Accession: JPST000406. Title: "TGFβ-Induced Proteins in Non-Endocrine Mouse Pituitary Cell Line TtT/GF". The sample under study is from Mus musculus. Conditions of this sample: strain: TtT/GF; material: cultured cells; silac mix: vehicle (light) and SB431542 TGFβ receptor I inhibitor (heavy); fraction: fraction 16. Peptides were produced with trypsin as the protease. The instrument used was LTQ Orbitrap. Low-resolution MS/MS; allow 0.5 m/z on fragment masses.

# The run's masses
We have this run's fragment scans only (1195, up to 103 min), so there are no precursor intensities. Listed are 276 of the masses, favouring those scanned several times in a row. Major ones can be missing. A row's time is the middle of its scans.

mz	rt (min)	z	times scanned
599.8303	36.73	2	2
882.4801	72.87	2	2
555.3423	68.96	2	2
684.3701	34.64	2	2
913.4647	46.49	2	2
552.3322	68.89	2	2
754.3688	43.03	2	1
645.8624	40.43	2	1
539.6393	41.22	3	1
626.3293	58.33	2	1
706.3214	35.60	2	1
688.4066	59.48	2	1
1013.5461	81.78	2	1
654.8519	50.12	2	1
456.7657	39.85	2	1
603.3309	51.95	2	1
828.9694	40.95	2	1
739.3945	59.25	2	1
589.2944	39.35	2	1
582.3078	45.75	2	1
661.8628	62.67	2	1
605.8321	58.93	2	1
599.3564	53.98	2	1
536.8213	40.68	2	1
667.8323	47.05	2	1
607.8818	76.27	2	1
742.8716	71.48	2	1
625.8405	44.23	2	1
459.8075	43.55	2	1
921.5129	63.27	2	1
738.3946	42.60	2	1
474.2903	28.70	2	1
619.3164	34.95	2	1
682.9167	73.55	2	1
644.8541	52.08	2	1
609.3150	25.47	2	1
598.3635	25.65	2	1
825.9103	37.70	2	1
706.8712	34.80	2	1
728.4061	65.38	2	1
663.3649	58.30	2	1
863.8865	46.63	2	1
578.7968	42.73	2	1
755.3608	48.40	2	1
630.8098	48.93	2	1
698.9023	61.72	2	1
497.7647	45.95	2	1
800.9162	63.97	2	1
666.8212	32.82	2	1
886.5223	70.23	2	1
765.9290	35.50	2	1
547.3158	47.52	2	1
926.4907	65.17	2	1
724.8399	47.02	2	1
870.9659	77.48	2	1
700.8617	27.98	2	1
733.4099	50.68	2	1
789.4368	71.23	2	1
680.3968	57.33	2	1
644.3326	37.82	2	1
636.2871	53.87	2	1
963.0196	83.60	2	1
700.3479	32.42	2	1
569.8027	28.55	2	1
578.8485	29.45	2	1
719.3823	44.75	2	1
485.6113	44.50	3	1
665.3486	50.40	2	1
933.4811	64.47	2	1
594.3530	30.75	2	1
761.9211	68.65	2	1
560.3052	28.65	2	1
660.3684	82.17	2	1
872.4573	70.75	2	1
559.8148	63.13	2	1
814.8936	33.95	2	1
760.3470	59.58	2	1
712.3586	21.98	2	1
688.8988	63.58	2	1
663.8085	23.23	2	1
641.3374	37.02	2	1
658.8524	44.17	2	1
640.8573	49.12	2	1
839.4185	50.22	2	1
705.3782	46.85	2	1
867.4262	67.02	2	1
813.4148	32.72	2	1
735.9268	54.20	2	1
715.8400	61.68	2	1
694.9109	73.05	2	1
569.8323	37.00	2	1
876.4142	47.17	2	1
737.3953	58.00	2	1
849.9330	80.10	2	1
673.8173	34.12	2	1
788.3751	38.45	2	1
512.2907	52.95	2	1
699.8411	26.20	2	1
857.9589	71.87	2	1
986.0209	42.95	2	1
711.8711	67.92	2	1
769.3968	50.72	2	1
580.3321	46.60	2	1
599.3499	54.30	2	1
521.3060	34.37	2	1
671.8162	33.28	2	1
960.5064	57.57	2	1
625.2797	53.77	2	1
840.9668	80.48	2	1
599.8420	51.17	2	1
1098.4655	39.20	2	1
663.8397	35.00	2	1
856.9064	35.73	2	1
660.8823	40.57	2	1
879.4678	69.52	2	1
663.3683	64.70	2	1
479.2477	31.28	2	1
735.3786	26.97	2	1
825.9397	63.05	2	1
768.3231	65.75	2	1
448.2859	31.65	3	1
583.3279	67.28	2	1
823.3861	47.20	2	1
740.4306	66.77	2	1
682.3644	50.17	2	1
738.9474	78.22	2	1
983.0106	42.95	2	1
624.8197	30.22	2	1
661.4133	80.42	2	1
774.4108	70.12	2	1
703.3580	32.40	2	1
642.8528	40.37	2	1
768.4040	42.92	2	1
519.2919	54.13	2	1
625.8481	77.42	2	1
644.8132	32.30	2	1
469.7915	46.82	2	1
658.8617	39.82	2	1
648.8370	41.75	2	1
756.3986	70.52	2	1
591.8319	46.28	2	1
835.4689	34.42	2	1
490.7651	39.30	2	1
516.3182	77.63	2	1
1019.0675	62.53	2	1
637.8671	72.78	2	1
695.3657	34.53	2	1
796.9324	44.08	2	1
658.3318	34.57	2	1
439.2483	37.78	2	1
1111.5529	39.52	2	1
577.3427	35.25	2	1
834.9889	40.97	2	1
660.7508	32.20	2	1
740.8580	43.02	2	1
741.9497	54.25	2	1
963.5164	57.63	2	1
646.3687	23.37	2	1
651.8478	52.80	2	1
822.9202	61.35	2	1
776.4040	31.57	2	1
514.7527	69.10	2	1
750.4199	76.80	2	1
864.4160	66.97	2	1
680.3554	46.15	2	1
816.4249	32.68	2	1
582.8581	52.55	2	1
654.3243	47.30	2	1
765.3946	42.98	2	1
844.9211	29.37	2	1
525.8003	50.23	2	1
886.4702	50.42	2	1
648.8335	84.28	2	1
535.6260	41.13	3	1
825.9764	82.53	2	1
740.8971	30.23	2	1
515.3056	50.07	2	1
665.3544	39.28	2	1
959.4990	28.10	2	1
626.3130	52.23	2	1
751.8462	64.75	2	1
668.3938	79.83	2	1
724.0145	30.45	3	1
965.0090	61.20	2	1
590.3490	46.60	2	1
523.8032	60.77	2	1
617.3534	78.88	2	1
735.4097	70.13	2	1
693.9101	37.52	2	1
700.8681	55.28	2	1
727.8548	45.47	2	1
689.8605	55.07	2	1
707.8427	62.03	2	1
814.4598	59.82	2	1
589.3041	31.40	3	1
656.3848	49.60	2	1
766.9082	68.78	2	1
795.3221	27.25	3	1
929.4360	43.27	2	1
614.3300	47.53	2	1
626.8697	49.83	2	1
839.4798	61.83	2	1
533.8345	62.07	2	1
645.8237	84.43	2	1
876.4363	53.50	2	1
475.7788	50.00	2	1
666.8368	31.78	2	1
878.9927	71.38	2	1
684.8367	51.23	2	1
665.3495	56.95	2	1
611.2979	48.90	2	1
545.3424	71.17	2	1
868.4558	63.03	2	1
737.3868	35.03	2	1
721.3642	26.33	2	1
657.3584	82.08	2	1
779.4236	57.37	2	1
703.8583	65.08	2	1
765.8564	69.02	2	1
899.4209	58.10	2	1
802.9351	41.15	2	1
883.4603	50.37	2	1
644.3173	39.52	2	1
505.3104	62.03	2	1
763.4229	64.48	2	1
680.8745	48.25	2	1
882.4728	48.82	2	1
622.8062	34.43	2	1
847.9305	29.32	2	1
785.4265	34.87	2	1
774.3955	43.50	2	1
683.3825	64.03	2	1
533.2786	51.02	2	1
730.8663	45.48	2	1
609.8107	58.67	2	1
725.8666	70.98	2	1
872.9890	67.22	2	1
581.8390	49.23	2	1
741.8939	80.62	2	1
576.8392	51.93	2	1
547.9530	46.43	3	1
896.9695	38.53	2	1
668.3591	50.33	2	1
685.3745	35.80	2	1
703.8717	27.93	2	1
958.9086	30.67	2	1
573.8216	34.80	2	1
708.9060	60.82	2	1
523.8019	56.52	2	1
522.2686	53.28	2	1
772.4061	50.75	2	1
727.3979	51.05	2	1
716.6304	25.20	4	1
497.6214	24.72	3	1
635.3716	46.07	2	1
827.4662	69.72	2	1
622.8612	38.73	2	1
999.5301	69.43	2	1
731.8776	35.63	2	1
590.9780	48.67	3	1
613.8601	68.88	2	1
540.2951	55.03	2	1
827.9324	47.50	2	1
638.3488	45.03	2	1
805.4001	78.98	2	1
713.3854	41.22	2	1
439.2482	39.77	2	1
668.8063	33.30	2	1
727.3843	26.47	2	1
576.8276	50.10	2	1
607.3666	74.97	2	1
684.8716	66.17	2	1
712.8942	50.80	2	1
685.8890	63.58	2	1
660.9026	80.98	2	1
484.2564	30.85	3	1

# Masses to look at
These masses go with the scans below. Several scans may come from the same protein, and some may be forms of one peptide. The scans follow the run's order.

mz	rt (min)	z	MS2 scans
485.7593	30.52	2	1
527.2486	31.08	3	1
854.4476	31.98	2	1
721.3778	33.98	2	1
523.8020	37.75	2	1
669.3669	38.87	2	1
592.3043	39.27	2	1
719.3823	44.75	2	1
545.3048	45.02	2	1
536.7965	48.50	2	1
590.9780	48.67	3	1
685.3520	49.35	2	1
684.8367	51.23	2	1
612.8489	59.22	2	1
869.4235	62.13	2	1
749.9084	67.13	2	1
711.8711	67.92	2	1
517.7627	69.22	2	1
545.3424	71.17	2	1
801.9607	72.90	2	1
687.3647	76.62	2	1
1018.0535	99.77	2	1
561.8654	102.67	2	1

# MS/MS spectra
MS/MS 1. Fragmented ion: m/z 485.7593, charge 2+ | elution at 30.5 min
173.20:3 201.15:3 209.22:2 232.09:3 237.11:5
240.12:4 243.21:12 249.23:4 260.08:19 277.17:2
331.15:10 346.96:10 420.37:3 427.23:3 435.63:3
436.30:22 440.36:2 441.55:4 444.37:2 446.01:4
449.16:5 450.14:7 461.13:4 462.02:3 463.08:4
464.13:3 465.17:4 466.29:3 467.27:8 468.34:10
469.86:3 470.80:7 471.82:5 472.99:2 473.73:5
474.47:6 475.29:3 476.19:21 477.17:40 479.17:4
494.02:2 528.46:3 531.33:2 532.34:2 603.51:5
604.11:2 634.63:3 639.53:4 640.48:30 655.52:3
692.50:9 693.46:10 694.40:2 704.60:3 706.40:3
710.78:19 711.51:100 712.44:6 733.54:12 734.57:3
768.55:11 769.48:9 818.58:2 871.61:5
Call: VC(cam)AYGPGLK(+6)
Confidence: confident
Source protein: Filamin-C (Flnc, Q8VHX6)
Peaks accounted for: y4 (420.37), y6 (640.48), y7 (711.51), y8++ (436.30), b2 (260.08), b3 (331.15), y2-NH3 (249.23), b4-H2O (476.19), a2 (232.09), y7 isotope (712.44)

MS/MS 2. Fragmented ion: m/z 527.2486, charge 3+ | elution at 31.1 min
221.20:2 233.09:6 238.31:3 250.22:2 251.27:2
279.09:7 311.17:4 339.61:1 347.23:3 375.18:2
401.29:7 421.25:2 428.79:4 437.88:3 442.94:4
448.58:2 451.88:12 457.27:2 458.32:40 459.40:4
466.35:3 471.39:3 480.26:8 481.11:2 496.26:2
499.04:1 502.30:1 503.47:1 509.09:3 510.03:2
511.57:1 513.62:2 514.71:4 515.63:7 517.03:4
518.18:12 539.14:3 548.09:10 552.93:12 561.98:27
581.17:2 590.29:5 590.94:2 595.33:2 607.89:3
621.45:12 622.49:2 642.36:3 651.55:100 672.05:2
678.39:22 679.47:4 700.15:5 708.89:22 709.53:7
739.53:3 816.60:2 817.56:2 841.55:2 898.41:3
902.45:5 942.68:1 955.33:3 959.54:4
Call: YDSR(+6)PGGYGYGYGR(+6)
Confidence: confident
Source protein: RNA-binding protein 3 (Rbm3, O89086)
Peaks accounted for: y2 (238.31), y3 (401.29), y4 (458.32), y5 (621.45), y5++ (311.17), y6 (678.39), y7++ (421.25), y8 (898.41), y11++ (607.89), y12++ (651.55), y13++ (708.89), b2 (279.09), b7 (739.53), b8 (902.45), b8++ (451.88), b9 (959.54), b9++ (480.26), b10++ (561.98), b11++ (590.29), b10-H2O++ (552.93), y4 isotope (459.40), y5 isotope (622.49), y6 isotope (679.47)

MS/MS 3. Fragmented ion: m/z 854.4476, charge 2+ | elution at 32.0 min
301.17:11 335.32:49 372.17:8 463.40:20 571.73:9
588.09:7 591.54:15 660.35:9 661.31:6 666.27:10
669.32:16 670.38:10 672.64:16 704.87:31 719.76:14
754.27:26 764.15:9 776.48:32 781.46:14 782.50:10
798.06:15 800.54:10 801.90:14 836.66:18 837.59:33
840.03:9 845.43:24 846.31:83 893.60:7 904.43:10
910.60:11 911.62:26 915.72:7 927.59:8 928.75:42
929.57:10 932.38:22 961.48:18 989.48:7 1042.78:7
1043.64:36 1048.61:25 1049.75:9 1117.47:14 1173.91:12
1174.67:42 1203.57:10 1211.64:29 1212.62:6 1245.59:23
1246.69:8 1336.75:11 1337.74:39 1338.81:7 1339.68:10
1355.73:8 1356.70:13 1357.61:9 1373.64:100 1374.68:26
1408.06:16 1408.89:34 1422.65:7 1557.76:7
Call: VAVVQYSGQGQQQPGR(+6)
Confidence: confident
Source protein: Collagen alpha-1(VI) chain (Col6a1, Q04857)
Peaks accounted for: y3 (335.32), y4 (463.40), y5 (591.54), y7 (776.48), y8 (904.43), y9 (961.48), y10 (1048.61), y11 (1211.64), y12 (1339.68), b6 (660.35), b9 (932.38), b10 (989.48), b11 (1117.47), b12 (1245.59), b13 (1373.64), b9-NH3 (915.72), b13-H2O (1355.73), b13-NH3 (1356.70), prec-H2O++ (845.43), prec-NH3++ (846.31), y10 isotope (1049.75), y11 isotope (1212.62), b12 isotope (1246.69), b13-NH3 isotope (1357.61), b13 isotope (1374.68)

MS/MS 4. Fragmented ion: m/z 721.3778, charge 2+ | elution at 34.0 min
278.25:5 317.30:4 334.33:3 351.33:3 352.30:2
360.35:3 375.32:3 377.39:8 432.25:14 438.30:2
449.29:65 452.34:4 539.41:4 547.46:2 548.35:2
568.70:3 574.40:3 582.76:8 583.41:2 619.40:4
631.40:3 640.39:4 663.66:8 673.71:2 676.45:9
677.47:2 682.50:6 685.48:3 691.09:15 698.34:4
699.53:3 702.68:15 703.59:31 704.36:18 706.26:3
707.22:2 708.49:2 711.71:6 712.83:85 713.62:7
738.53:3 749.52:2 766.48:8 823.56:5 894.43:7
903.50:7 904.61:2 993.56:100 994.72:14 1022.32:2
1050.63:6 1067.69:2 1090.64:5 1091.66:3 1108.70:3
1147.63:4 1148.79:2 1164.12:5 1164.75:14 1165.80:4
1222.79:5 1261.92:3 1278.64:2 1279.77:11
Call: R(+6)GNDVAFHFNPR(+6)
Confidence: confident
Source protein: Galectin-3 (Lgals3, P16110)
Peaks accounted for: y2 (278.25), y4 (539.41), y5 (676.45), y6 (823.56), y8 (993.56), y9 (1108.70), y10 (1222.79), y11 (1279.77), y11++ (640.39), b3 (334.33), b4 (449.29), b6 (619.40), b7 (766.48), b8 (903.50), b9 (1050.63), b10 (1164.75), b10++ (582.76), y3-NH3 (375.32), y9-H2O (1090.64), b3-NH3 (317.30), b4-NH3 (432.25), b7-NH3 (749.52), b10-NH3 (1147.63), prec-H2O++ (712.83), y5 isotope (677.47), b8 isotope (904.61), y8 isotope (994.72), b10-NH3 isotope (1148.79), b10 isotope (1165.80)

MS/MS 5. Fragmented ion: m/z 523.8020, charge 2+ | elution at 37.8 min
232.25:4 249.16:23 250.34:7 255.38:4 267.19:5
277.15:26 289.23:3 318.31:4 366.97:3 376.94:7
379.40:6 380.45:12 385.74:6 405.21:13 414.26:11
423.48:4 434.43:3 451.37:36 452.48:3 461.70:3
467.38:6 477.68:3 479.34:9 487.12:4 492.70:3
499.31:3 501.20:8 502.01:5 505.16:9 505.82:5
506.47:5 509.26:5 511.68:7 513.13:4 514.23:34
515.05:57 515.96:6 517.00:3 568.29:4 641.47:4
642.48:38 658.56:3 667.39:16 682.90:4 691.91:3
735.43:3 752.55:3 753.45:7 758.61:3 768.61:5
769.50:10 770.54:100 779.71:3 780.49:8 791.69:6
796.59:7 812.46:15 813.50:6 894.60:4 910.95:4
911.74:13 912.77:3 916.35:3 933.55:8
Call: IYQYVINK(+6)
Confidence: confident
Source protein: CTP synthase 1 (Ctps1, P70698)
Peaks accounted for: y2 (267.19), y3 (380.45), y4 (479.34), y5 (642.48), y6 (770.54), y7 (933.55), b2 (277.15), b3 (405.21), b4 (568.29), b5 (667.39), b6 (780.49), b7 (894.60), y6-NH3 (753.45), a2 or y2-H2O (249.16), prec-H2O++ (515.05)

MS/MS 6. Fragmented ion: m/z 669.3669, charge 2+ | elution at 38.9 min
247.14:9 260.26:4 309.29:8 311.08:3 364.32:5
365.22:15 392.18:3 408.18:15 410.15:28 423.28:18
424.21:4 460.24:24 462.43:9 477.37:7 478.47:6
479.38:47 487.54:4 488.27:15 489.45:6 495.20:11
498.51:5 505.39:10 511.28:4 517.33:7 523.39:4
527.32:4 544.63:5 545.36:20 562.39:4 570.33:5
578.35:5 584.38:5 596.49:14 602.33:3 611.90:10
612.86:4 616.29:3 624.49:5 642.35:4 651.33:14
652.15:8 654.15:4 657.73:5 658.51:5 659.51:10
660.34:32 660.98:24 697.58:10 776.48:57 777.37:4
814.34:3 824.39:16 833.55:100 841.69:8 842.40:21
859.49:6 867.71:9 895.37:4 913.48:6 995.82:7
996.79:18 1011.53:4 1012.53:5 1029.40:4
Call: LGGNYGPTVAVQR(+6)
Confidence: confident
Source protein: Branched-chain-amino-acid aminotransferase, mitochondrial (Bcat2, O35855)
Peaks accounted for: y2 (309.29), y3 (408.18), y4 (479.38), y5 (578.35), y7 (776.48), y8 (833.55), y9 (996.79), b5 (505.39), b6 (562.39), b7 (659.51), b9 (859.49), y4-NH3 (462.43), b5-NH3 (488.27), b6-NH3 (545.36), b7-NH3 (642.35), b9-NH3 (842.40), b10-NH3 (913.48), b11-H2O (1011.53), b11-NH3 (1012.53), a5 (477.37), prec-H2O++ (660.34), b5-NH3 isotope (489.45), y7 isotope (777.37)

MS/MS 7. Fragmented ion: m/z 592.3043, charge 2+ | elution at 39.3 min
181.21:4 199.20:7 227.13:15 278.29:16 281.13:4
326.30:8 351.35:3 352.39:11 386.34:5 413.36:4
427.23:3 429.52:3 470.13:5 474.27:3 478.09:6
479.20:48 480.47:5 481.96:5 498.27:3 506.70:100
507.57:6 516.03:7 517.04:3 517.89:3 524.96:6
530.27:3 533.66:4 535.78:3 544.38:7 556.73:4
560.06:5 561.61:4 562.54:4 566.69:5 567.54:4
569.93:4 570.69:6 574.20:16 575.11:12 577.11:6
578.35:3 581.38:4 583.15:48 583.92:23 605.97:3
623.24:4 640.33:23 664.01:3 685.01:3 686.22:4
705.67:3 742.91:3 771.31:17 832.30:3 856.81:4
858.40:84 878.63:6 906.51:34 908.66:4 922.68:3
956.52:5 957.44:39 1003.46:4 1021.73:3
Call: LLVSMC(cam)QGNR(+6)
Confidence: confident
Source protein: Annexin A7 (Anxa7, Q07076)
Peaks accounted for: y1 (181.21), y3 (352.39), y5 (640.33), y6 (771.31), y7 (858.40), y8 (957.44), y8++ (479.20), y9++ (535.78), b2 (227.13), b3 (326.30), b4 (413.36), b5 (544.38), b9 (1003.46), y2-NH3 (278.29), a2 (199.20), prec-H2O++ (583.15)

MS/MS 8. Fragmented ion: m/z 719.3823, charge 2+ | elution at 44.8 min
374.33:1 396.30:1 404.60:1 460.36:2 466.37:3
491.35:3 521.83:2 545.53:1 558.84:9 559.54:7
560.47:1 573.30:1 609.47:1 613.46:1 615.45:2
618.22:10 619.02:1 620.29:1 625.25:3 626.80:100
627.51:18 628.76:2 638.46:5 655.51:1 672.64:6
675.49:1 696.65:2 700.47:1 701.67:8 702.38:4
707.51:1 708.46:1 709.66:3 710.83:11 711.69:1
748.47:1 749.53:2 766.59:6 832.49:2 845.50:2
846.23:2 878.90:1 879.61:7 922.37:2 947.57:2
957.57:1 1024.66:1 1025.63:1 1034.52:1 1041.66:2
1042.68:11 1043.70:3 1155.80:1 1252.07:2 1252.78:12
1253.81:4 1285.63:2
Call: GQPIYIQFSNHK(+6)
Confidence: confident
Source protein: Polypyrimidine tract-binding protein 1 (Ptbp1, P17225)
Peaks accounted for: y4 (491.35), y5 (638.46), y6 (766.59), y7 (879.61), y8 (1042.68), y10 (1252.78), y10++ (626.80), b5 (559.54), b6 (672.64), b8 (947.57), y10-H2O++ (618.22), prec-H2O++ (710.83), b5 isotope (560.47), y8 isotope (1043.70), y10 isotope (1253.81)

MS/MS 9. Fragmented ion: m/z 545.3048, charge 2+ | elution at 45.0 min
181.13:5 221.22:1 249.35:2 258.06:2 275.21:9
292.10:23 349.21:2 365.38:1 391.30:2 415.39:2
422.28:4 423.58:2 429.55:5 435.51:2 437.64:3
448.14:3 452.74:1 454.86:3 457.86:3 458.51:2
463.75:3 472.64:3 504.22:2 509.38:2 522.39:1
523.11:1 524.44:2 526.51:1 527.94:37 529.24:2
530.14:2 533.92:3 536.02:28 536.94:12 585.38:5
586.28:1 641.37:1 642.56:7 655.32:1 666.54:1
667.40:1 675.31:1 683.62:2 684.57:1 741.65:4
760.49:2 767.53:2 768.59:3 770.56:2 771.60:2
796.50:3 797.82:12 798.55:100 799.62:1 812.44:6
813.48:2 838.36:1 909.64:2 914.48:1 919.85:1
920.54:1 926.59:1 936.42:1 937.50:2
Call: YQGVNLYVK(+6)
Confidence: confident
Source protein: Polyadenylate-binding protein 1 (Pabpc1, P29341) (or a close relative)
Peaks accounted for: y4 (527.94), y5 (642.56), y6 (741.65), y7 (798.55), y8++ (463.75), b2 (292.10), b4 (448.14), b8 (937.50), b2-NH3 (275.21), prec-H2O++ (536.02), y7 isotope (799.62)

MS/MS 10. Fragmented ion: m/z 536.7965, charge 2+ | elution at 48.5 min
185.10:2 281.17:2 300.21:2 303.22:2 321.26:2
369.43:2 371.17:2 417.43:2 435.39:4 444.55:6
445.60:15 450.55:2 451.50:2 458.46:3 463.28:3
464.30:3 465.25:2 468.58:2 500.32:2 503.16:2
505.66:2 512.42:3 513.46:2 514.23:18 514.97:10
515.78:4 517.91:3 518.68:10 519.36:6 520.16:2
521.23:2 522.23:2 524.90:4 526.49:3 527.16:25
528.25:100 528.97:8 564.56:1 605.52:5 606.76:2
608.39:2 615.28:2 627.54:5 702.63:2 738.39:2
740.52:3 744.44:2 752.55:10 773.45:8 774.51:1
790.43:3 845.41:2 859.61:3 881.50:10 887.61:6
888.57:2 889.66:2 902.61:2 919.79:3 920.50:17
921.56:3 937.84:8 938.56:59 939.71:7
Call: K(+6)GEFFSAFK(+6)
Confidence: confident
Source protein: Xanthine dehydrogenase/oxidase (Xdh, Q00519)
Peaks accounted for: y2 (300.21), y4 (458.46), y5 (605.52), y6 (752.55), y7 (881.50), y8 (938.56), b5 (615.28), b7 (773.45), b8 (920.50), b8-H2O (902.61), prec-H2O++ (528.25), b7 isotope (774.51), y8 isotope (939.71)

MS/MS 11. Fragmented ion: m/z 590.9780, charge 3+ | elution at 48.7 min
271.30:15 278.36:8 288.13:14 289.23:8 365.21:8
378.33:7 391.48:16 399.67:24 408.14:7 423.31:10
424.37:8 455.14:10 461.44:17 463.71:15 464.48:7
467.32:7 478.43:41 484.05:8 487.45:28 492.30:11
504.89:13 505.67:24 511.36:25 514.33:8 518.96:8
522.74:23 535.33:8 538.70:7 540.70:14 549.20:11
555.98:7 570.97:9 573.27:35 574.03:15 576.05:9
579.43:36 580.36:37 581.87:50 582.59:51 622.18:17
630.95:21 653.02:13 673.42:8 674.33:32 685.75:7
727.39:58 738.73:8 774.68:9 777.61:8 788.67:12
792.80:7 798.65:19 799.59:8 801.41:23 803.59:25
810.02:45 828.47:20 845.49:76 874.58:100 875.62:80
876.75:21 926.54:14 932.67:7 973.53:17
Call: K(+6)FNALFAQGNYSEAAK(+6)
Confidence: confident
Source protein: Clathrin heavy chain 1 (Cltc, Q68FD5)
Peaks accounted for: y5 (511.36), y6 (674.33), y7 (788.67), y8 (845.49), y8++ (423.31), y9 (973.53), y9++ (487.45), y10++ (522.74), y12++ (653.02), b4 (467.32), b5 (580.36), b6 (727.39), b7 (798.65), b8 (926.54), b8++ (463.71), b9++ (492.30), b11++ (630.95), b14++ (774.68), b15++ (810.02), y3-NH3 (278.36), b3-H2O (378.33), b7 isotope (799.59)

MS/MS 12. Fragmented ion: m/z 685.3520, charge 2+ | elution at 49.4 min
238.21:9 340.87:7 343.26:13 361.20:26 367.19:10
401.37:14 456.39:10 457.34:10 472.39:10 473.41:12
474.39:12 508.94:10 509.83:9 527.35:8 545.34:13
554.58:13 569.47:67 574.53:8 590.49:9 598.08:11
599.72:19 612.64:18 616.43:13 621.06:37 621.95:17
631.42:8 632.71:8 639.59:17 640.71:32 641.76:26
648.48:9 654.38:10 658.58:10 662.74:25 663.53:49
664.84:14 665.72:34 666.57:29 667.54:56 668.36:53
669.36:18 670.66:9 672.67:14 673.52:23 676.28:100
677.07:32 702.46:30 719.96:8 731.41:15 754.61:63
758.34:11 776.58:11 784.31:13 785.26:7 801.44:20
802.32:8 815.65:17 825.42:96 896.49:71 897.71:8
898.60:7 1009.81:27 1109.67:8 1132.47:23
Call: C(cam)SILAAANPAYGR(+6)
Confidence: confident
Source protein: DNA replication licensing factor MCM7 (Mcm7, Q61881)
Peaks accounted for: y2 (238.21), y3 (401.37), y4 (472.39), y5 (569.47), y7 (754.61), y8 (825.42), y9 (896.49), y10 (1009.81), b3 (361.20), b5 (545.34), b6 (616.43), b8 (801.44), b11 (1132.47), b3-H2O (343.26), b4-H2O (456.39), b5-H2O (527.35), b8-NH3 (784.31), prec-H2O++ (676.28), b8-NH3 isotope (785.26), b8 isotope (802.32)

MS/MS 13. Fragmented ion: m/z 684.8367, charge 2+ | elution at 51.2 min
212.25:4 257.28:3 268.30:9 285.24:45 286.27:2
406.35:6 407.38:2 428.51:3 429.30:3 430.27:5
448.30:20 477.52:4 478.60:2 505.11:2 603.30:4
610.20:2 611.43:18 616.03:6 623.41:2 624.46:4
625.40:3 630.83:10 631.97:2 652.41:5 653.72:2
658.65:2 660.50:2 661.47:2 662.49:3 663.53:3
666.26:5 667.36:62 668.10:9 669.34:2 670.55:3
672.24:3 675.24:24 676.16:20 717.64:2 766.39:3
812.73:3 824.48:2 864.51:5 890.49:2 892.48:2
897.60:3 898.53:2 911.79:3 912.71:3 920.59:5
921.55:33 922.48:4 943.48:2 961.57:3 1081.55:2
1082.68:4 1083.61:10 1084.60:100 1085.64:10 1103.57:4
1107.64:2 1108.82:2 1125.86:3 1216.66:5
Call: FHYGFNSSYLK(+6)
Confidence: confident
Source protein: Epoxide hydrolase 1 (Ephx1, Q9D379)
Peaks accounted for: y3 (429.30), y7 (864.51), y8 (921.55), y9 (1084.60), y10++ (611.43), b2 (285.24), b3 (448.30), b5 (652.41), b6 (766.39), b9 (1103.57), b10 (1216.66), b3-H2O (430.27), a2 (257.28), a5 (624.46), y9 isotope (1085.64)

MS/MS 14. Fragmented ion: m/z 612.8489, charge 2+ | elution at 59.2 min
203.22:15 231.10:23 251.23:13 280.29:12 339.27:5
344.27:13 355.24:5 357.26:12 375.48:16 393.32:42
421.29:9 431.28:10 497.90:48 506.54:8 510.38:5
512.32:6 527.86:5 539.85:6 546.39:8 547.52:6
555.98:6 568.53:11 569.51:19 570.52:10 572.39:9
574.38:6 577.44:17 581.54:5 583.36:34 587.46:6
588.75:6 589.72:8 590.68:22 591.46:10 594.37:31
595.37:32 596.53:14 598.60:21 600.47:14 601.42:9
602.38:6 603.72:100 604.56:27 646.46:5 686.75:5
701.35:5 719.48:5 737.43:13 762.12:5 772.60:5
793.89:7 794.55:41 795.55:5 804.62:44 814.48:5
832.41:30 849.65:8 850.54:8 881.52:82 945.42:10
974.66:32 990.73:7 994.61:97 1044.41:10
Call: MVLSGC(cam)AIIVR(+6)
Confidence: confident
Source protein: Staphylococcal nuclease domain-containing protein 1 (Snd1, Q78PY7)
Peaks accounted for: y2 (280.29), y3 (393.32), y4 (506.54), y5 (577.44), y6 (737.43), y7 (794.55), y8 (881.52), y9 (994.61), y9++ (497.90), b2 (231.10), b3 (344.27), b4 (431.28), b8 (832.41), b9 (945.42), b7-H2O (701.35), b8-H2O (814.48), a2 (203.22), prec-H2O++ (603.72), y7 isotope (795.55)

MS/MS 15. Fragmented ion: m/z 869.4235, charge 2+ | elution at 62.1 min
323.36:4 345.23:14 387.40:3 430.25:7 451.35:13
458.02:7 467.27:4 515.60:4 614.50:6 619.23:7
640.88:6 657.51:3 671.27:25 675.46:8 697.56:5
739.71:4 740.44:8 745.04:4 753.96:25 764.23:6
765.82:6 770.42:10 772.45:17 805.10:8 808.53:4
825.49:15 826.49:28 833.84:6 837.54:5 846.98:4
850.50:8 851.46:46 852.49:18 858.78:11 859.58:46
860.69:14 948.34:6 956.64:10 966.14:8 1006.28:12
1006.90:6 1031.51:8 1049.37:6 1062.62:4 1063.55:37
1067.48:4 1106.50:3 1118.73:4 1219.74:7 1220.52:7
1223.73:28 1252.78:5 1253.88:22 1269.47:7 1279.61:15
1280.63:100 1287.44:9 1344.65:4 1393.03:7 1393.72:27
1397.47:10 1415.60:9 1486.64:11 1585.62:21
Call: AC(cam)LIGC(cam)GFSTGYGAAVK(+6)
Confidence: confident
Source protein: All-trans-retinol dehydrogenase [NAD(+)] ADH7 (Adh7, Q64437)
Peaks accounted for: y3 (323.36), y5 (451.35), y6 (614.50), y7 (671.27), y8 (772.45), y9 (859.58), y10 (1006.28), y11 (1063.55), y12 (1223.73), y13 (1280.63), y13++ (640.88), y14 (1393.72), y14++ (697.56), y15++ (753.96), y16++ (833.84), b3 (345.23), b6 (675.46), b10 (1067.48), b12 (1287.44), b13 (1344.65), b14 (1415.60), b15 (1486.64), b16 (1585.62), b9-H2O (948.34), b10-H2O (1049.37), b11-H2O (1106.50), b12-H2O (1269.47), b14-H2O (1397.47), a8 (851.46)

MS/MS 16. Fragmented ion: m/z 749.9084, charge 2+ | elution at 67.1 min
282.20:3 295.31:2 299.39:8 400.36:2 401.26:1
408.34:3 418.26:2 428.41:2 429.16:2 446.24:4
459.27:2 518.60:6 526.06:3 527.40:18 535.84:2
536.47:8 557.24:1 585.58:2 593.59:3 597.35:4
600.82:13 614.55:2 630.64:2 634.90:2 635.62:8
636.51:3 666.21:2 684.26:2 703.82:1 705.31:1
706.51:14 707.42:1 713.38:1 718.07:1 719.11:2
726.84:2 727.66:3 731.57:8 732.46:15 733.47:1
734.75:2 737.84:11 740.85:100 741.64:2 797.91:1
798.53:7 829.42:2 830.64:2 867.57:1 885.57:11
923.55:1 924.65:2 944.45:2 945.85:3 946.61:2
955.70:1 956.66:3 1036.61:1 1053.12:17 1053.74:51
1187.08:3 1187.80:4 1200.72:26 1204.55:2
Call: QGIFPASYVQINR(+6)
Confidence: confident
Source protein: Vinexin (Sorbs3, Q9R1Z8)
Peaks accounted for: y2 (295.31), y3 (408.34), y4 (536.47), y5 (635.62), y6 (798.53), y7 (885.57), y8 (956.66), y9 (1053.74), y9++ (527.40), y10 (1200.72), y10++ (600.82), b3 (299.39), b4 (446.24), b3-NH3 (282.20), b4-H2O (428.41), b4-NH3 (429.16), b6-NH3 (597.35), b11-NH3 (1187.80), prec-H2O++ (740.85), y5 isotope (636.51)

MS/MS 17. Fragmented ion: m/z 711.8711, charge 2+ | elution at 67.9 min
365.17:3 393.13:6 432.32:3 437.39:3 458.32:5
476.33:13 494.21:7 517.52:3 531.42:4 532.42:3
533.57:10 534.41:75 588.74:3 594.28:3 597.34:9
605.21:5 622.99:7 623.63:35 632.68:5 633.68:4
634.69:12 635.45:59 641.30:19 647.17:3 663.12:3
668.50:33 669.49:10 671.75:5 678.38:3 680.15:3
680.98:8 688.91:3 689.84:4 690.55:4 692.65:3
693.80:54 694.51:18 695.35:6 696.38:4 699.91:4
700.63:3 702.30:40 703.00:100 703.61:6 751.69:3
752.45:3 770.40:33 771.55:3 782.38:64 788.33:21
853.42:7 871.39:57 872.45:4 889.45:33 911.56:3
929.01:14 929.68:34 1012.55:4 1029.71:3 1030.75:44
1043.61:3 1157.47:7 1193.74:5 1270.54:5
Call: GTAYTFFTPGNLK(+6)
Confidence: confident
Source protein: Probable ATP-dependent RNA helicase DDX17 (Ddx17, Q501J6)
Peaks accounted for: y4 (437.39), y5 (534.41), y6 (635.45), y7 (782.38), y8 (929.68), y9 (1030.75), y10 (1193.74), y10++ (597.34), b4 (393.13), b5 (494.21), b6 (641.30), b7 (788.33), b8 (889.45), b10 (1043.61), b11 (1157.47), b12 (1270.54), y8-H2O (911.56), y9-H2O (1012.55), b5-H2O (476.33), b7-H2O (770.40), b8-H2O (871.39), a4 (365.17), prec-H2O++ (703.00), b7-H2O isotope (771.55), b8-H2O isotope (872.45)

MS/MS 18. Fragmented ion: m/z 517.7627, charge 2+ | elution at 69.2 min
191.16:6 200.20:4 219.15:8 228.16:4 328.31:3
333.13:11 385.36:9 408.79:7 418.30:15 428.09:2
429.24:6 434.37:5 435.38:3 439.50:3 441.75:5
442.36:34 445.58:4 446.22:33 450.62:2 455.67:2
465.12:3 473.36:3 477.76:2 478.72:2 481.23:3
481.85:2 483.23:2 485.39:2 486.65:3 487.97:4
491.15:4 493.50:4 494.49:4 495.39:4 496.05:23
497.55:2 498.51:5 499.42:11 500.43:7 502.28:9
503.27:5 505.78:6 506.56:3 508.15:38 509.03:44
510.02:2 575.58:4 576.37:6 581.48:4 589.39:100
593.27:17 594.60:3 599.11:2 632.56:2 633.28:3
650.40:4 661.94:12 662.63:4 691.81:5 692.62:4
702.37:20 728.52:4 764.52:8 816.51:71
Call: SMNIFGGFR(+6)
Confidence: confident
Source protein: Mitochondrial adenyl nucleotide antiporter SLC25A24 (Slc25a24, Q8BMD8)
Peaks accounted for: y2 (328.31), y3 (385.36), y4 (442.36), y5 (589.39), y6 (702.37), y7 (816.51), b2 (219.15), b3 (333.13), b4 (446.22), b5 (593.27), b6 (650.40), b4-NH3 (429.24), b5-NH3 (576.37), b6-NH3 (633.28), a2 (191.16), a4 (418.30), prec-H2O++ (509.03)

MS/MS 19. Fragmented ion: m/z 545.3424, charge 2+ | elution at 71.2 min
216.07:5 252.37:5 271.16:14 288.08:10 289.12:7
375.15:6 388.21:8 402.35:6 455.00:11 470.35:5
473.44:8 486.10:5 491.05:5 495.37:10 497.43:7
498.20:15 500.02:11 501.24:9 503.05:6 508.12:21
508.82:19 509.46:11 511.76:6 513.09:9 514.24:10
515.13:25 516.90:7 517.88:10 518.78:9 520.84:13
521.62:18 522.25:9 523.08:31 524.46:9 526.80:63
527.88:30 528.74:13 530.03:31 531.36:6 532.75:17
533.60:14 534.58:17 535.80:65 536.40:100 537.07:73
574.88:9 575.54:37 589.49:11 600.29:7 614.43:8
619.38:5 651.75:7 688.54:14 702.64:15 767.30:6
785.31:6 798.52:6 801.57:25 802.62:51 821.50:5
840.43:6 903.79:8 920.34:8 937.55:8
Call: WTNIPLLVK(+6)
Confidence: confident
Source protein: Importin-9 (Ipo9, Q91YE6)
Peaks accounted for: y2 (252.37), y5 (575.54), y6 (688.54), y7 (802.62), y8 (903.79), b2 (288.08), b3 (402.35), b4 (515.13), b8 (937.55), b4-H2O (497.43), b4-NH3 (498.20), b7-NH3 (821.50), prec-H2O++ (536.40)

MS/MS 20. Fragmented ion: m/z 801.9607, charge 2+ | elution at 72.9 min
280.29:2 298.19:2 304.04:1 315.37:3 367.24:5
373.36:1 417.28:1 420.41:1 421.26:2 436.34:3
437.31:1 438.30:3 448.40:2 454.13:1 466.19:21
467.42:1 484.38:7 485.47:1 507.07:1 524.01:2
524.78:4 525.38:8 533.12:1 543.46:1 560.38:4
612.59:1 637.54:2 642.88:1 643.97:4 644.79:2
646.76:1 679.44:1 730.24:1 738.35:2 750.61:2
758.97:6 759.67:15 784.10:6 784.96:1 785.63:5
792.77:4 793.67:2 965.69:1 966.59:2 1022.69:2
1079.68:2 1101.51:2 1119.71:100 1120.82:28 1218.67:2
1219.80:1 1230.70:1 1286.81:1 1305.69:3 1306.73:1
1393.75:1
Call: SPISVPGGSALISNLGK(+6)
Confidence: confident
Source protein: Host cell factor 1 (Hcfc1, Q61191)
Peaks accounted for: y12 (1119.71), y12++ (560.38), y13 (1218.67), y14 (1305.69), b5 (484.38), b11 (966.59), y12-H2O (1101.51), b3-H2O (280.29), b4-H2O (367.24), b5-H2O (466.19), b5 isotope (485.47), y12 isotope (1120.82), y13 isotope (1219.80), y14 isotope (1306.73)

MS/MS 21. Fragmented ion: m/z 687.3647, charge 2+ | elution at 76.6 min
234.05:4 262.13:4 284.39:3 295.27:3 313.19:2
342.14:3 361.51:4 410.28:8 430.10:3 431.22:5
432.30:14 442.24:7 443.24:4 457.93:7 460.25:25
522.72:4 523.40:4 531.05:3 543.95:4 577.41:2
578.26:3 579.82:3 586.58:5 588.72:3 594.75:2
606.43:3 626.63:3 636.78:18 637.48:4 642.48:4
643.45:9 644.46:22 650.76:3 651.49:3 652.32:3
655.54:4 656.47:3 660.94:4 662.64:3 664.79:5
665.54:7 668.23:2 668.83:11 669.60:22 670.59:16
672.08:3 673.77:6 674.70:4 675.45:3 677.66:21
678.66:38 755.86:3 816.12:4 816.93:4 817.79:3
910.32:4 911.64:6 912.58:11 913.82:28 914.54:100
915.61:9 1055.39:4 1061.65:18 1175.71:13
Call: TPNFPSSVLFMK(+6)
Confidence: confident
Source protein: Myoferlin (Myof, Q69ZN7)
Peaks accounted for: y3 (431.22), y5 (643.45), y8 (914.54), y8++ (457.93), y9 (1061.65), y10 (1175.71), y11++ (636.78), b3 (313.19), b4 (460.25), b6 (644.46), b3-H2O (295.27), b4-H2O (442.24), a4 (432.30), prec-H2O++ (678.66), y8 isotope (915.61)

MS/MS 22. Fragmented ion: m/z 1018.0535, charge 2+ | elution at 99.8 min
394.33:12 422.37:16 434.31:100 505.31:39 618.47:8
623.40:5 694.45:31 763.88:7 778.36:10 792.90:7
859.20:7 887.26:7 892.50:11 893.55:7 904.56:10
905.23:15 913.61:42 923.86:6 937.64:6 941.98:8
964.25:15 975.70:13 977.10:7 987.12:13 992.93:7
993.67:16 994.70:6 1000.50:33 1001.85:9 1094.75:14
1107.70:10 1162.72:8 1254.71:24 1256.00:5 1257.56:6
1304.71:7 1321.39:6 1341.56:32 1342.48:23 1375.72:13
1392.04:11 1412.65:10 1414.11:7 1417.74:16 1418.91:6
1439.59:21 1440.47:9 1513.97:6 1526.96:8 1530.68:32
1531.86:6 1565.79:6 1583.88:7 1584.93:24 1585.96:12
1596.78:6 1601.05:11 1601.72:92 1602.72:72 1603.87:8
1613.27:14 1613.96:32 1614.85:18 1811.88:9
Call: no confident match

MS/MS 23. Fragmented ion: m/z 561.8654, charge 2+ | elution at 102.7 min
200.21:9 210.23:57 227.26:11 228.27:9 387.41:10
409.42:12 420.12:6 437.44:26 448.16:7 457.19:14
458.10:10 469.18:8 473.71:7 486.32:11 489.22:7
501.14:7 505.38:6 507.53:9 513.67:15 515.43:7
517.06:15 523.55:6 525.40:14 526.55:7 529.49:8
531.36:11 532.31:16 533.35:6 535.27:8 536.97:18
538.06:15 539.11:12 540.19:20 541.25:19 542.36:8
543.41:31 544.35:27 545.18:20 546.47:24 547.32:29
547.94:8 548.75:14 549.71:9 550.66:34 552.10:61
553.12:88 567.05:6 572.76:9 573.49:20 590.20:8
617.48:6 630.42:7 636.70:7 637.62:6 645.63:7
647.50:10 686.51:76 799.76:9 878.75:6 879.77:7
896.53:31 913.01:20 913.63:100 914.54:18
Call: LPLSR(+6)ALSQK(+4)
Confidence: fairly confident
Source protein: ArfGAP with FG repeats 2 (Agfg2, A0A0G2JFR2)
Peaks accounted for: y5 (550.66), y7 (799.76), y8 (913.01), y8++ (457.19), b5 (573.49), prec-H2O++ (553.12)

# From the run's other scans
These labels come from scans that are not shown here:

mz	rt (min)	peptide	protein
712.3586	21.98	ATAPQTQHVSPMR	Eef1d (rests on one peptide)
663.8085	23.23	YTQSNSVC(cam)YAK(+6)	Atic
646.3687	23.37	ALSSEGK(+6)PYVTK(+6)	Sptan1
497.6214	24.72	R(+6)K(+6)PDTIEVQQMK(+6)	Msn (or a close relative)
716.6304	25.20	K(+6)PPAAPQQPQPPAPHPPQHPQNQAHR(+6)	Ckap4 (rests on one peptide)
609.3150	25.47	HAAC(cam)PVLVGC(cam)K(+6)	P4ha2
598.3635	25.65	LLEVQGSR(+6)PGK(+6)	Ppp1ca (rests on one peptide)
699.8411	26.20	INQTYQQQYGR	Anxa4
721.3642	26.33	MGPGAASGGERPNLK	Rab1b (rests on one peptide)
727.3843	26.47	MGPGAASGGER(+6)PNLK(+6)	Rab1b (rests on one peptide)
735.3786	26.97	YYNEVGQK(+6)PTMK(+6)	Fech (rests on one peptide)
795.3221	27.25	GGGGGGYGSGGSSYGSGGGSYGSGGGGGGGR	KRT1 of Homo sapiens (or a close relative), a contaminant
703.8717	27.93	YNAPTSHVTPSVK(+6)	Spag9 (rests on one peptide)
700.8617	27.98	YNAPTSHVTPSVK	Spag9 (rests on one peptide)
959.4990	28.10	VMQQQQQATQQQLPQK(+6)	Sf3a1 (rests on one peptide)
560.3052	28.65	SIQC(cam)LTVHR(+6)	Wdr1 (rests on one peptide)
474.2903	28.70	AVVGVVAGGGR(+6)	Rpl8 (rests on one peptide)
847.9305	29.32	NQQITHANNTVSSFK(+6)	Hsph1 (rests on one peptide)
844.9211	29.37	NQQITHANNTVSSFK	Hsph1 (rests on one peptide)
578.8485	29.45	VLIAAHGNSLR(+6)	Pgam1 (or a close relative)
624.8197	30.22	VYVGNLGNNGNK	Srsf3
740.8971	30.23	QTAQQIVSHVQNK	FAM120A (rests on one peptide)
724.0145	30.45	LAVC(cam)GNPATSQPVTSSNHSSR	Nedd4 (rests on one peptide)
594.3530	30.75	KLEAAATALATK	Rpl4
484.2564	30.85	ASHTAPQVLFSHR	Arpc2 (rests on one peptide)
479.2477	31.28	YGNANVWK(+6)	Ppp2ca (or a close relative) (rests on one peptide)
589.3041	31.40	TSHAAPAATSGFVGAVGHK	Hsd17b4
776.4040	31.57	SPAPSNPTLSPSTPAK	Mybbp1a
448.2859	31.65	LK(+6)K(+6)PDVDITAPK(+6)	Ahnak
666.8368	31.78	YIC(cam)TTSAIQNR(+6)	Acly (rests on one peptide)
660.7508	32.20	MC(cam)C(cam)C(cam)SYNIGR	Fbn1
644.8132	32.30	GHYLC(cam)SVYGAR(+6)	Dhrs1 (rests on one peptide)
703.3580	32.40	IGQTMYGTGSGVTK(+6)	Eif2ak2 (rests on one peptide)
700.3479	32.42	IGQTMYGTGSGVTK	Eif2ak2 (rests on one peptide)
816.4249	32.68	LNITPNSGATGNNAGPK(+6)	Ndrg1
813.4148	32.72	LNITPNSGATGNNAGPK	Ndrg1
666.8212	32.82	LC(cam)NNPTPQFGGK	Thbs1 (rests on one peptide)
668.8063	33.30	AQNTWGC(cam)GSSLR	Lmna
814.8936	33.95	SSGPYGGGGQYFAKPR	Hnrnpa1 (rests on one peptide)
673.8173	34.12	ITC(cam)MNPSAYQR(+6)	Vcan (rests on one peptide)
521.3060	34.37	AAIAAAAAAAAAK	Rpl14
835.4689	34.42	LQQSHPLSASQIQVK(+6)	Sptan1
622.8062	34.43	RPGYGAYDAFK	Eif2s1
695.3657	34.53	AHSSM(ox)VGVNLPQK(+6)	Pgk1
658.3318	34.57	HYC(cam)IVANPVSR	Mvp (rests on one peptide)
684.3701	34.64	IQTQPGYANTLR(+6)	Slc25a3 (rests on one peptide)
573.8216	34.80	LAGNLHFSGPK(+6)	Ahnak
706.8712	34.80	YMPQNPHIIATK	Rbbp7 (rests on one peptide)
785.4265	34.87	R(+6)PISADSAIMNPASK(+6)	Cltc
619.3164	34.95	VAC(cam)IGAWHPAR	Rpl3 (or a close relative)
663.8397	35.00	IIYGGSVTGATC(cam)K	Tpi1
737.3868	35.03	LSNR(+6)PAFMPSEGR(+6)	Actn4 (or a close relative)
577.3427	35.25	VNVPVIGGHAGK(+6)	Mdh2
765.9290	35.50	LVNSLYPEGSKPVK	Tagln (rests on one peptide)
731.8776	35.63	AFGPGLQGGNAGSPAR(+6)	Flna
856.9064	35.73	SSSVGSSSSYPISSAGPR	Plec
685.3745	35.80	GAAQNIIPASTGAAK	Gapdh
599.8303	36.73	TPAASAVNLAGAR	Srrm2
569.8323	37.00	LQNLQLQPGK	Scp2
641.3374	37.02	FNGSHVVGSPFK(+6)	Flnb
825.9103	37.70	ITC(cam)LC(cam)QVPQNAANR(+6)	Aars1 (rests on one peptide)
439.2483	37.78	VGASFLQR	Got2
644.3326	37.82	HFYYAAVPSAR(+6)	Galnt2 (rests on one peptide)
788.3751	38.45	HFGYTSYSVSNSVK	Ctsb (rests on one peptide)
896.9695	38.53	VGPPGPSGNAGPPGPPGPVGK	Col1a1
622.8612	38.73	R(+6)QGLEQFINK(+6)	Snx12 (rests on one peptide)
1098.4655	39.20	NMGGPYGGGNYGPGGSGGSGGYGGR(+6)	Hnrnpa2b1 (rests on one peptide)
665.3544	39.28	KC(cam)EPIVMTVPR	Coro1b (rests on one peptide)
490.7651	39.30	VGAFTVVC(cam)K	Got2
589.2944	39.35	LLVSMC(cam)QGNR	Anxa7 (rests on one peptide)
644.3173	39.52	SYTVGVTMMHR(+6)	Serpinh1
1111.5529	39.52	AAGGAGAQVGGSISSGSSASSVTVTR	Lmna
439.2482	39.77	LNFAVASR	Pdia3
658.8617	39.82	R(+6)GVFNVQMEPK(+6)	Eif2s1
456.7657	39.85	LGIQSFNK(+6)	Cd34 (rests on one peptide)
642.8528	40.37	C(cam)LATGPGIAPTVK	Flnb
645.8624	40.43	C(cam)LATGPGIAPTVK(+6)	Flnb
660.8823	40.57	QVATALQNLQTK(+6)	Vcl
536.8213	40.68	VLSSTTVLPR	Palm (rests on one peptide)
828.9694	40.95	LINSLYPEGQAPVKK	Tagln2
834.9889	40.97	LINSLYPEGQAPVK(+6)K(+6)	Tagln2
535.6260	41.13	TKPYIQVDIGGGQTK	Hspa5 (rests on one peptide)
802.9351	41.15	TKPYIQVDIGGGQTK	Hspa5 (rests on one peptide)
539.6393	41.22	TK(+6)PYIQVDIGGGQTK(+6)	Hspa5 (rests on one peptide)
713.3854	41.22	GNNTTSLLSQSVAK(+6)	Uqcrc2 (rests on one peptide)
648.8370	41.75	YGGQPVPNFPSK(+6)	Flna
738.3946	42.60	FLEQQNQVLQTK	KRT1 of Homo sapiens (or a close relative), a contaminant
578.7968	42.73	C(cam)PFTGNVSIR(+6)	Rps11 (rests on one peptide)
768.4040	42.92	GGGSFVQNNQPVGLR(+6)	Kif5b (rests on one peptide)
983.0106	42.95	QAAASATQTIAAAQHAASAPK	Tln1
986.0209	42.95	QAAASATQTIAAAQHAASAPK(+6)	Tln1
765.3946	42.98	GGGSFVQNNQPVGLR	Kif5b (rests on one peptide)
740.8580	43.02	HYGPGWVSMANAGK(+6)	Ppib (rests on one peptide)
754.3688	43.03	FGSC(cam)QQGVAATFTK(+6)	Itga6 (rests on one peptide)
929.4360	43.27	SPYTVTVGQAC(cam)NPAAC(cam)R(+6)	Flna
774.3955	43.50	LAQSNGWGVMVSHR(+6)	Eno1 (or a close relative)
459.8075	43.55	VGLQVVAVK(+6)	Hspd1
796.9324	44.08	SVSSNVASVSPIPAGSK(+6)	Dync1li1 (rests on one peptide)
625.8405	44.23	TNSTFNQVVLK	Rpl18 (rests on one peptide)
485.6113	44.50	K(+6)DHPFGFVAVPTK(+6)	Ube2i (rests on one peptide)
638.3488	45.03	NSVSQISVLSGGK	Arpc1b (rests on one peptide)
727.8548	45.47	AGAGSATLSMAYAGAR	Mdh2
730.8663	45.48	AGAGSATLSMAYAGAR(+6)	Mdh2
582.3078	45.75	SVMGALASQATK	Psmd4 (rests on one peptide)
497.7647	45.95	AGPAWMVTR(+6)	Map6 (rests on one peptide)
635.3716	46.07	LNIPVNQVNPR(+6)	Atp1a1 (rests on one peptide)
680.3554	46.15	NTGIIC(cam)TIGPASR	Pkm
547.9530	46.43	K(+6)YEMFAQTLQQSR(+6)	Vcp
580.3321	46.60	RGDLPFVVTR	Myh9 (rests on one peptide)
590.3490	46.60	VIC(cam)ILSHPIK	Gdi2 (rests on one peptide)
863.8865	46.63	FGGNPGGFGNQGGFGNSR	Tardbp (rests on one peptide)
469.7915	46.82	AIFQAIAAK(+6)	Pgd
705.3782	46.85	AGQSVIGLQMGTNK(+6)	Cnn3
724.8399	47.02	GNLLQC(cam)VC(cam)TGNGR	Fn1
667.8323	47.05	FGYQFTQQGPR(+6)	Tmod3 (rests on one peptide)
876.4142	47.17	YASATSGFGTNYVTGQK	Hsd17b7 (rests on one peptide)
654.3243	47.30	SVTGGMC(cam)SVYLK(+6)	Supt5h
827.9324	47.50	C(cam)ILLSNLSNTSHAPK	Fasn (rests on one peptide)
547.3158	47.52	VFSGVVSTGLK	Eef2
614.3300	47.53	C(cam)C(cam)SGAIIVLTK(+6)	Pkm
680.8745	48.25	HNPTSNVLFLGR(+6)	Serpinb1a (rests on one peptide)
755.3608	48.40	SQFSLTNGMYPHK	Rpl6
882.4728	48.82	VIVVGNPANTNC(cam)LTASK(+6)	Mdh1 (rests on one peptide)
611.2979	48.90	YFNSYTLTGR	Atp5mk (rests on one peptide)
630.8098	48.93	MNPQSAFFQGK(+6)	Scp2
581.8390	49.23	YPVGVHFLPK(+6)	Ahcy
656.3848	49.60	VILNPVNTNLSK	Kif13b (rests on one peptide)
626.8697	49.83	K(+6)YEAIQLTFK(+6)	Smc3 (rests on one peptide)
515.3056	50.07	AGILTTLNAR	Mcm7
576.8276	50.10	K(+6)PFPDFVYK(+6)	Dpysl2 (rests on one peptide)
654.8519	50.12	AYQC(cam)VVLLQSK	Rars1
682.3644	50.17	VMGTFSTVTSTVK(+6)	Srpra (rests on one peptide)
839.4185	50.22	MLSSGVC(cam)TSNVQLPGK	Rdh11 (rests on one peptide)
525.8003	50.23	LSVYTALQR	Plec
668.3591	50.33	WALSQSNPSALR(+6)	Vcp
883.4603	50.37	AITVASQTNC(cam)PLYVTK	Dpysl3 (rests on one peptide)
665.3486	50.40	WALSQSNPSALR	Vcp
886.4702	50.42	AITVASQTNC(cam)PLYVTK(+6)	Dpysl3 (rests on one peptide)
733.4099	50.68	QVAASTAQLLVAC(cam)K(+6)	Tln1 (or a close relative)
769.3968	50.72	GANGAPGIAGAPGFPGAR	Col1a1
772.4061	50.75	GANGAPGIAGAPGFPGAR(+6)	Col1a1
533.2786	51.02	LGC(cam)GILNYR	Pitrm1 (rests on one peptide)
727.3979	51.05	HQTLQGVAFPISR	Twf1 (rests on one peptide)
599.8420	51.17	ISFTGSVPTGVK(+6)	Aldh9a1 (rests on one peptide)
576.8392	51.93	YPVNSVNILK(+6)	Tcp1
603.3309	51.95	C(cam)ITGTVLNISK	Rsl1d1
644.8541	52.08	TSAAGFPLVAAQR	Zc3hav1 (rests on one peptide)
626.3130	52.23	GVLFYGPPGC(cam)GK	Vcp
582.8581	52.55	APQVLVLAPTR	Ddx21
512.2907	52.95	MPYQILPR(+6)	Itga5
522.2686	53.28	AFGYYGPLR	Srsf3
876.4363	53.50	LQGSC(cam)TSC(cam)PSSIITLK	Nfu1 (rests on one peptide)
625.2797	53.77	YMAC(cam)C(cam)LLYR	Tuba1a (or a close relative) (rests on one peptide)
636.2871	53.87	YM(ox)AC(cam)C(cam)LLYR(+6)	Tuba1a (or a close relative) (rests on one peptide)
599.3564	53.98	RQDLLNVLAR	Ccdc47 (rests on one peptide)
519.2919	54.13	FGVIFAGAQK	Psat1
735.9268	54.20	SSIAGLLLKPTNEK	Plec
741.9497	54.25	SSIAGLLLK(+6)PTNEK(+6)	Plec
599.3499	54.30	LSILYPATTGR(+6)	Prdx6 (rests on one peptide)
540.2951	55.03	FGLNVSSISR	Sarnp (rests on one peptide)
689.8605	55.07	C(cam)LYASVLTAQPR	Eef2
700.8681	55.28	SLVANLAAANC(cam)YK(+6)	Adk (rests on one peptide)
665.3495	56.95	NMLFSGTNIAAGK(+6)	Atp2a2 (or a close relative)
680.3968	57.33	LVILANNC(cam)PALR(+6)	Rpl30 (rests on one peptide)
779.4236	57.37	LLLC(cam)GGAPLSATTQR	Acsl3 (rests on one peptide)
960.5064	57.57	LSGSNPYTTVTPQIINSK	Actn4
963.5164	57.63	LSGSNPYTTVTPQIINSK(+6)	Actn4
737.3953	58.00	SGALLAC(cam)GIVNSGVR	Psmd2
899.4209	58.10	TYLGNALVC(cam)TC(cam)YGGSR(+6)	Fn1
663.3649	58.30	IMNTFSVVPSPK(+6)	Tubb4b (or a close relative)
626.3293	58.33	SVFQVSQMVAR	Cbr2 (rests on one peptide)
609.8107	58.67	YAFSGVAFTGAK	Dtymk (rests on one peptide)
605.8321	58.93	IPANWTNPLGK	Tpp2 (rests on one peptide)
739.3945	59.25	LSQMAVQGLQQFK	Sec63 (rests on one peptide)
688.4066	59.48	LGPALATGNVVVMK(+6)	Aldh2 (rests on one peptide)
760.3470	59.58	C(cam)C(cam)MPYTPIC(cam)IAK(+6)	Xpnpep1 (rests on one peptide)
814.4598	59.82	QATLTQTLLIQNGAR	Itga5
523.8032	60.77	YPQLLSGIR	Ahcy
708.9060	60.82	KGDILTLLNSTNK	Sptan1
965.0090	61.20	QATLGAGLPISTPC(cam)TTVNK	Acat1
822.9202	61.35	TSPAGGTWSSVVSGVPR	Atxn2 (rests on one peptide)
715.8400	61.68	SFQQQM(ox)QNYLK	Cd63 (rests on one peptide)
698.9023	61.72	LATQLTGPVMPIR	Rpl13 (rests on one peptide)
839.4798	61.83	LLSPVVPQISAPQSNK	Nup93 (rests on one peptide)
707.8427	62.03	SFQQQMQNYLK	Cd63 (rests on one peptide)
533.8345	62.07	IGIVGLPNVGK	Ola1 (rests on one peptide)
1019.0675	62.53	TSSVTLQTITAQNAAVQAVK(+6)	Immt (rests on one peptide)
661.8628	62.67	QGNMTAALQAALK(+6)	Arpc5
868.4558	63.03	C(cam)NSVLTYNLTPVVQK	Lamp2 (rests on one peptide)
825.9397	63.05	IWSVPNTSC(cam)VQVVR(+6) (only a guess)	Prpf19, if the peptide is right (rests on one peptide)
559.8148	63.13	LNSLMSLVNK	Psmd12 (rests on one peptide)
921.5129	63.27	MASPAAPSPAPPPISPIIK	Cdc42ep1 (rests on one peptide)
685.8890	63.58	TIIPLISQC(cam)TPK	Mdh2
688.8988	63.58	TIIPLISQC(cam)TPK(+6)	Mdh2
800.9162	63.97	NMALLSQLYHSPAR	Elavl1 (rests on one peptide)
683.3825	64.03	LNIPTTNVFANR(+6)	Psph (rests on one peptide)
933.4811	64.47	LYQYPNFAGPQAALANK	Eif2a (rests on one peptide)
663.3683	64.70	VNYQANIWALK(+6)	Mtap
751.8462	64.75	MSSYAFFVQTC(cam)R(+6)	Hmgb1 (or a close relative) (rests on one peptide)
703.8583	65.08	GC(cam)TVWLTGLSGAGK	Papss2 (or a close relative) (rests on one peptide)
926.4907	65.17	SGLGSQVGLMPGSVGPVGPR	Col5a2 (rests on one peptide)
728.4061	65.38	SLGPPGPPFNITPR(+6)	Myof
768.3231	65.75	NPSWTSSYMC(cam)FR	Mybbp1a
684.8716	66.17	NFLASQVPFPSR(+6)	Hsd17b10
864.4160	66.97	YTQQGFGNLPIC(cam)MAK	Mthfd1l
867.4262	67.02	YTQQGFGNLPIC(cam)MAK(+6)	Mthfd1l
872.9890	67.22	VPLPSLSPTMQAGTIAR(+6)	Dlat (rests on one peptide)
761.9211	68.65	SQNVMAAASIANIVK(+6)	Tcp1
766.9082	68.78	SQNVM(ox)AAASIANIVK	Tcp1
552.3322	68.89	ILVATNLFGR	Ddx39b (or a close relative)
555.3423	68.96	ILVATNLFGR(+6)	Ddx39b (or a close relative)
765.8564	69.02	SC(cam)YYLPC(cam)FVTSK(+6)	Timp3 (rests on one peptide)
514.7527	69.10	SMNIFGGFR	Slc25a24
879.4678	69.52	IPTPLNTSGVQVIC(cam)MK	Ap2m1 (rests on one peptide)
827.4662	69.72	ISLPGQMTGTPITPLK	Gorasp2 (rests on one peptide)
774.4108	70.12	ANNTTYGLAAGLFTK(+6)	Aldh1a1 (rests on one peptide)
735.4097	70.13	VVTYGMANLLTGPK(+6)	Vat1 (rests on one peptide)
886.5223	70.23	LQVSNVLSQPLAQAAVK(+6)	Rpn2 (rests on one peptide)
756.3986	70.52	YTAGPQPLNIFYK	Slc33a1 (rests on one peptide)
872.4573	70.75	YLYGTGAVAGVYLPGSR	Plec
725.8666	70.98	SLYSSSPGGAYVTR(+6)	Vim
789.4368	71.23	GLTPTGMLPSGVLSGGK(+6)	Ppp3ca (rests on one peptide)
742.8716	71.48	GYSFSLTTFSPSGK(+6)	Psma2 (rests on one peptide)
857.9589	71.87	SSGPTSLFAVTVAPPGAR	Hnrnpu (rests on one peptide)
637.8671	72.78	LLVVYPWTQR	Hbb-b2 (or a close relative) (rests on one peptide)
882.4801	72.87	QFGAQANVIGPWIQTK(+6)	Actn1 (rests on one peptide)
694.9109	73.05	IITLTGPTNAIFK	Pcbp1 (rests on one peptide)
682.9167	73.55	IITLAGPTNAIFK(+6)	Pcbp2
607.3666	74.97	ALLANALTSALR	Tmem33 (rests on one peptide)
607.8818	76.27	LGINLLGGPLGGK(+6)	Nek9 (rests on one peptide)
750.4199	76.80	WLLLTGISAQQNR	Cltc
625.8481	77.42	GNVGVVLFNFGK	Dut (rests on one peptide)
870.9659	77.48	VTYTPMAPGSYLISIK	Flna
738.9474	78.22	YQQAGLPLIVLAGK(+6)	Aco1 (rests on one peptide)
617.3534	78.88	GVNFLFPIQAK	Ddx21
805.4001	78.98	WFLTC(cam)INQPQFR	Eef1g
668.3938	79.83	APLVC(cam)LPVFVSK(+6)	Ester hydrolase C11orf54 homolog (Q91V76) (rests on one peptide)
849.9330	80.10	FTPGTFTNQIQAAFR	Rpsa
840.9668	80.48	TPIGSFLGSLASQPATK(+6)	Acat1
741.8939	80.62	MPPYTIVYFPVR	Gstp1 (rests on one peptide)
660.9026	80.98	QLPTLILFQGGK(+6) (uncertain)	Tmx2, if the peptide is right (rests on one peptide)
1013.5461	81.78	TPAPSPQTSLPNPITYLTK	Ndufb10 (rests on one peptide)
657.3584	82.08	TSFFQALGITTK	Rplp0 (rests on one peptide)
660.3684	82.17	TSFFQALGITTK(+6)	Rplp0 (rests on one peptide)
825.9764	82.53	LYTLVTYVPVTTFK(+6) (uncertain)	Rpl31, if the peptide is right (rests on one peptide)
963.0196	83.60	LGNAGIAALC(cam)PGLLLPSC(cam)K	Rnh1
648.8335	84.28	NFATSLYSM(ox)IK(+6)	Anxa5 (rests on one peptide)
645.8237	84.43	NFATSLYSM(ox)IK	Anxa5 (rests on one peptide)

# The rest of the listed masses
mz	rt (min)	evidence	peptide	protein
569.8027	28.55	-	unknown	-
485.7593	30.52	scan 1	VC(cam)AYGPGLK(+6)	Flnc
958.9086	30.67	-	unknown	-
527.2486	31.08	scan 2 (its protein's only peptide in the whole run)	YDSR(+6)PGGYGYGYGR(+6)	Rbm3 (rests on one peptide)
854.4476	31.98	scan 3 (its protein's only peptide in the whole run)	VAVVQYSGQGQQQPGR(+6)	Col6a1 (rests on one peptide)
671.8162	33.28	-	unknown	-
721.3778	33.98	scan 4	R(+6)GNDVAFHFNPR(+6)	Lgals3
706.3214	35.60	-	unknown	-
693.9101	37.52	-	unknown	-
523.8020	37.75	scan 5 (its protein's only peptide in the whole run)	IYQYVINK(+6)	Ctps1 (rests on one peptide)
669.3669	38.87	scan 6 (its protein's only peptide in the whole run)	LGGNYGPTVAVQR(+6)	Bcat2 (rests on one peptide)
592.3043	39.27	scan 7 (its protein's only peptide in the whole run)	LLVSMC(cam)QGNR(+6)	Anxa7 (rests on one peptide)
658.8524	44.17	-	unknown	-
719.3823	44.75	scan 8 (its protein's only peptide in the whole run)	GQPIYIQFSNHK(+6)	Ptbp1 (rests on one peptide)
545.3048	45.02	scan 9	YQGVNLYVK(+6)	Pabpc1 (or a close relative)
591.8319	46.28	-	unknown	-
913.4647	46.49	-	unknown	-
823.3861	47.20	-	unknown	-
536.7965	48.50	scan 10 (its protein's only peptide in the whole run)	K(+6)GEFFSAFK(+6)	Xdh (rests on one peptide)
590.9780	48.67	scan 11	K(+6)FNALFAQGNYSEAAK(+6)	Cltc
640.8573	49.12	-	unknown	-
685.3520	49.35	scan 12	C(cam)SILAAANPAYGR(+6)	Mcm7
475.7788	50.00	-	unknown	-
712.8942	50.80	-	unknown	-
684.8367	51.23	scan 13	FHYGFNSSYLK(+6)	Ephx1
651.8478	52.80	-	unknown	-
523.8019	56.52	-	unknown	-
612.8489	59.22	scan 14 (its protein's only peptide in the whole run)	MVLSGC(cam)AIIVR(+6)	Snd1 (rests on one peptide)
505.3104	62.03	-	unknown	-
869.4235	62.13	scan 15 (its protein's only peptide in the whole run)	AC(cam)LIGC(cam)GFSTGYGAAVK(+6)	Adh7 (rests on one peptide)
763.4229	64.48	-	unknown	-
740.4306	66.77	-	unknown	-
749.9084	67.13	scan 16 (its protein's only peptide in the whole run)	QGIFPASYVQINR(+6)	Sorbs3 (rests on one peptide)
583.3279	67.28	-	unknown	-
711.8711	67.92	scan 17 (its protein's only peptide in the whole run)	GTAYTFFTPGNLK(+6)	Ddx17 (rests on one peptide)
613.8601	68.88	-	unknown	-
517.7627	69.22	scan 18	SMNIFGGFR(+6)	Slc25a24
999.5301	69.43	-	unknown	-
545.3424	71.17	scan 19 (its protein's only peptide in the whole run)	WTNIPLLVK(+6)	Ipo9 (rests on one peptide)
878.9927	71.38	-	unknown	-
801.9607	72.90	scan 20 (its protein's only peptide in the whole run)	SPISVPGGSALISNLGK(+6)	Hcfc1 (rests on one peptide)
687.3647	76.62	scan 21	TPNFPSSVLFMK(+6)	Myof
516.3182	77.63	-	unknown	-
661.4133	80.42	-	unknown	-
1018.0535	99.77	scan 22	unknown	-
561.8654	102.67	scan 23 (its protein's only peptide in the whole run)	LPLSR(+6)ALSQK(+4)	Agfg2 (rests on one peptide)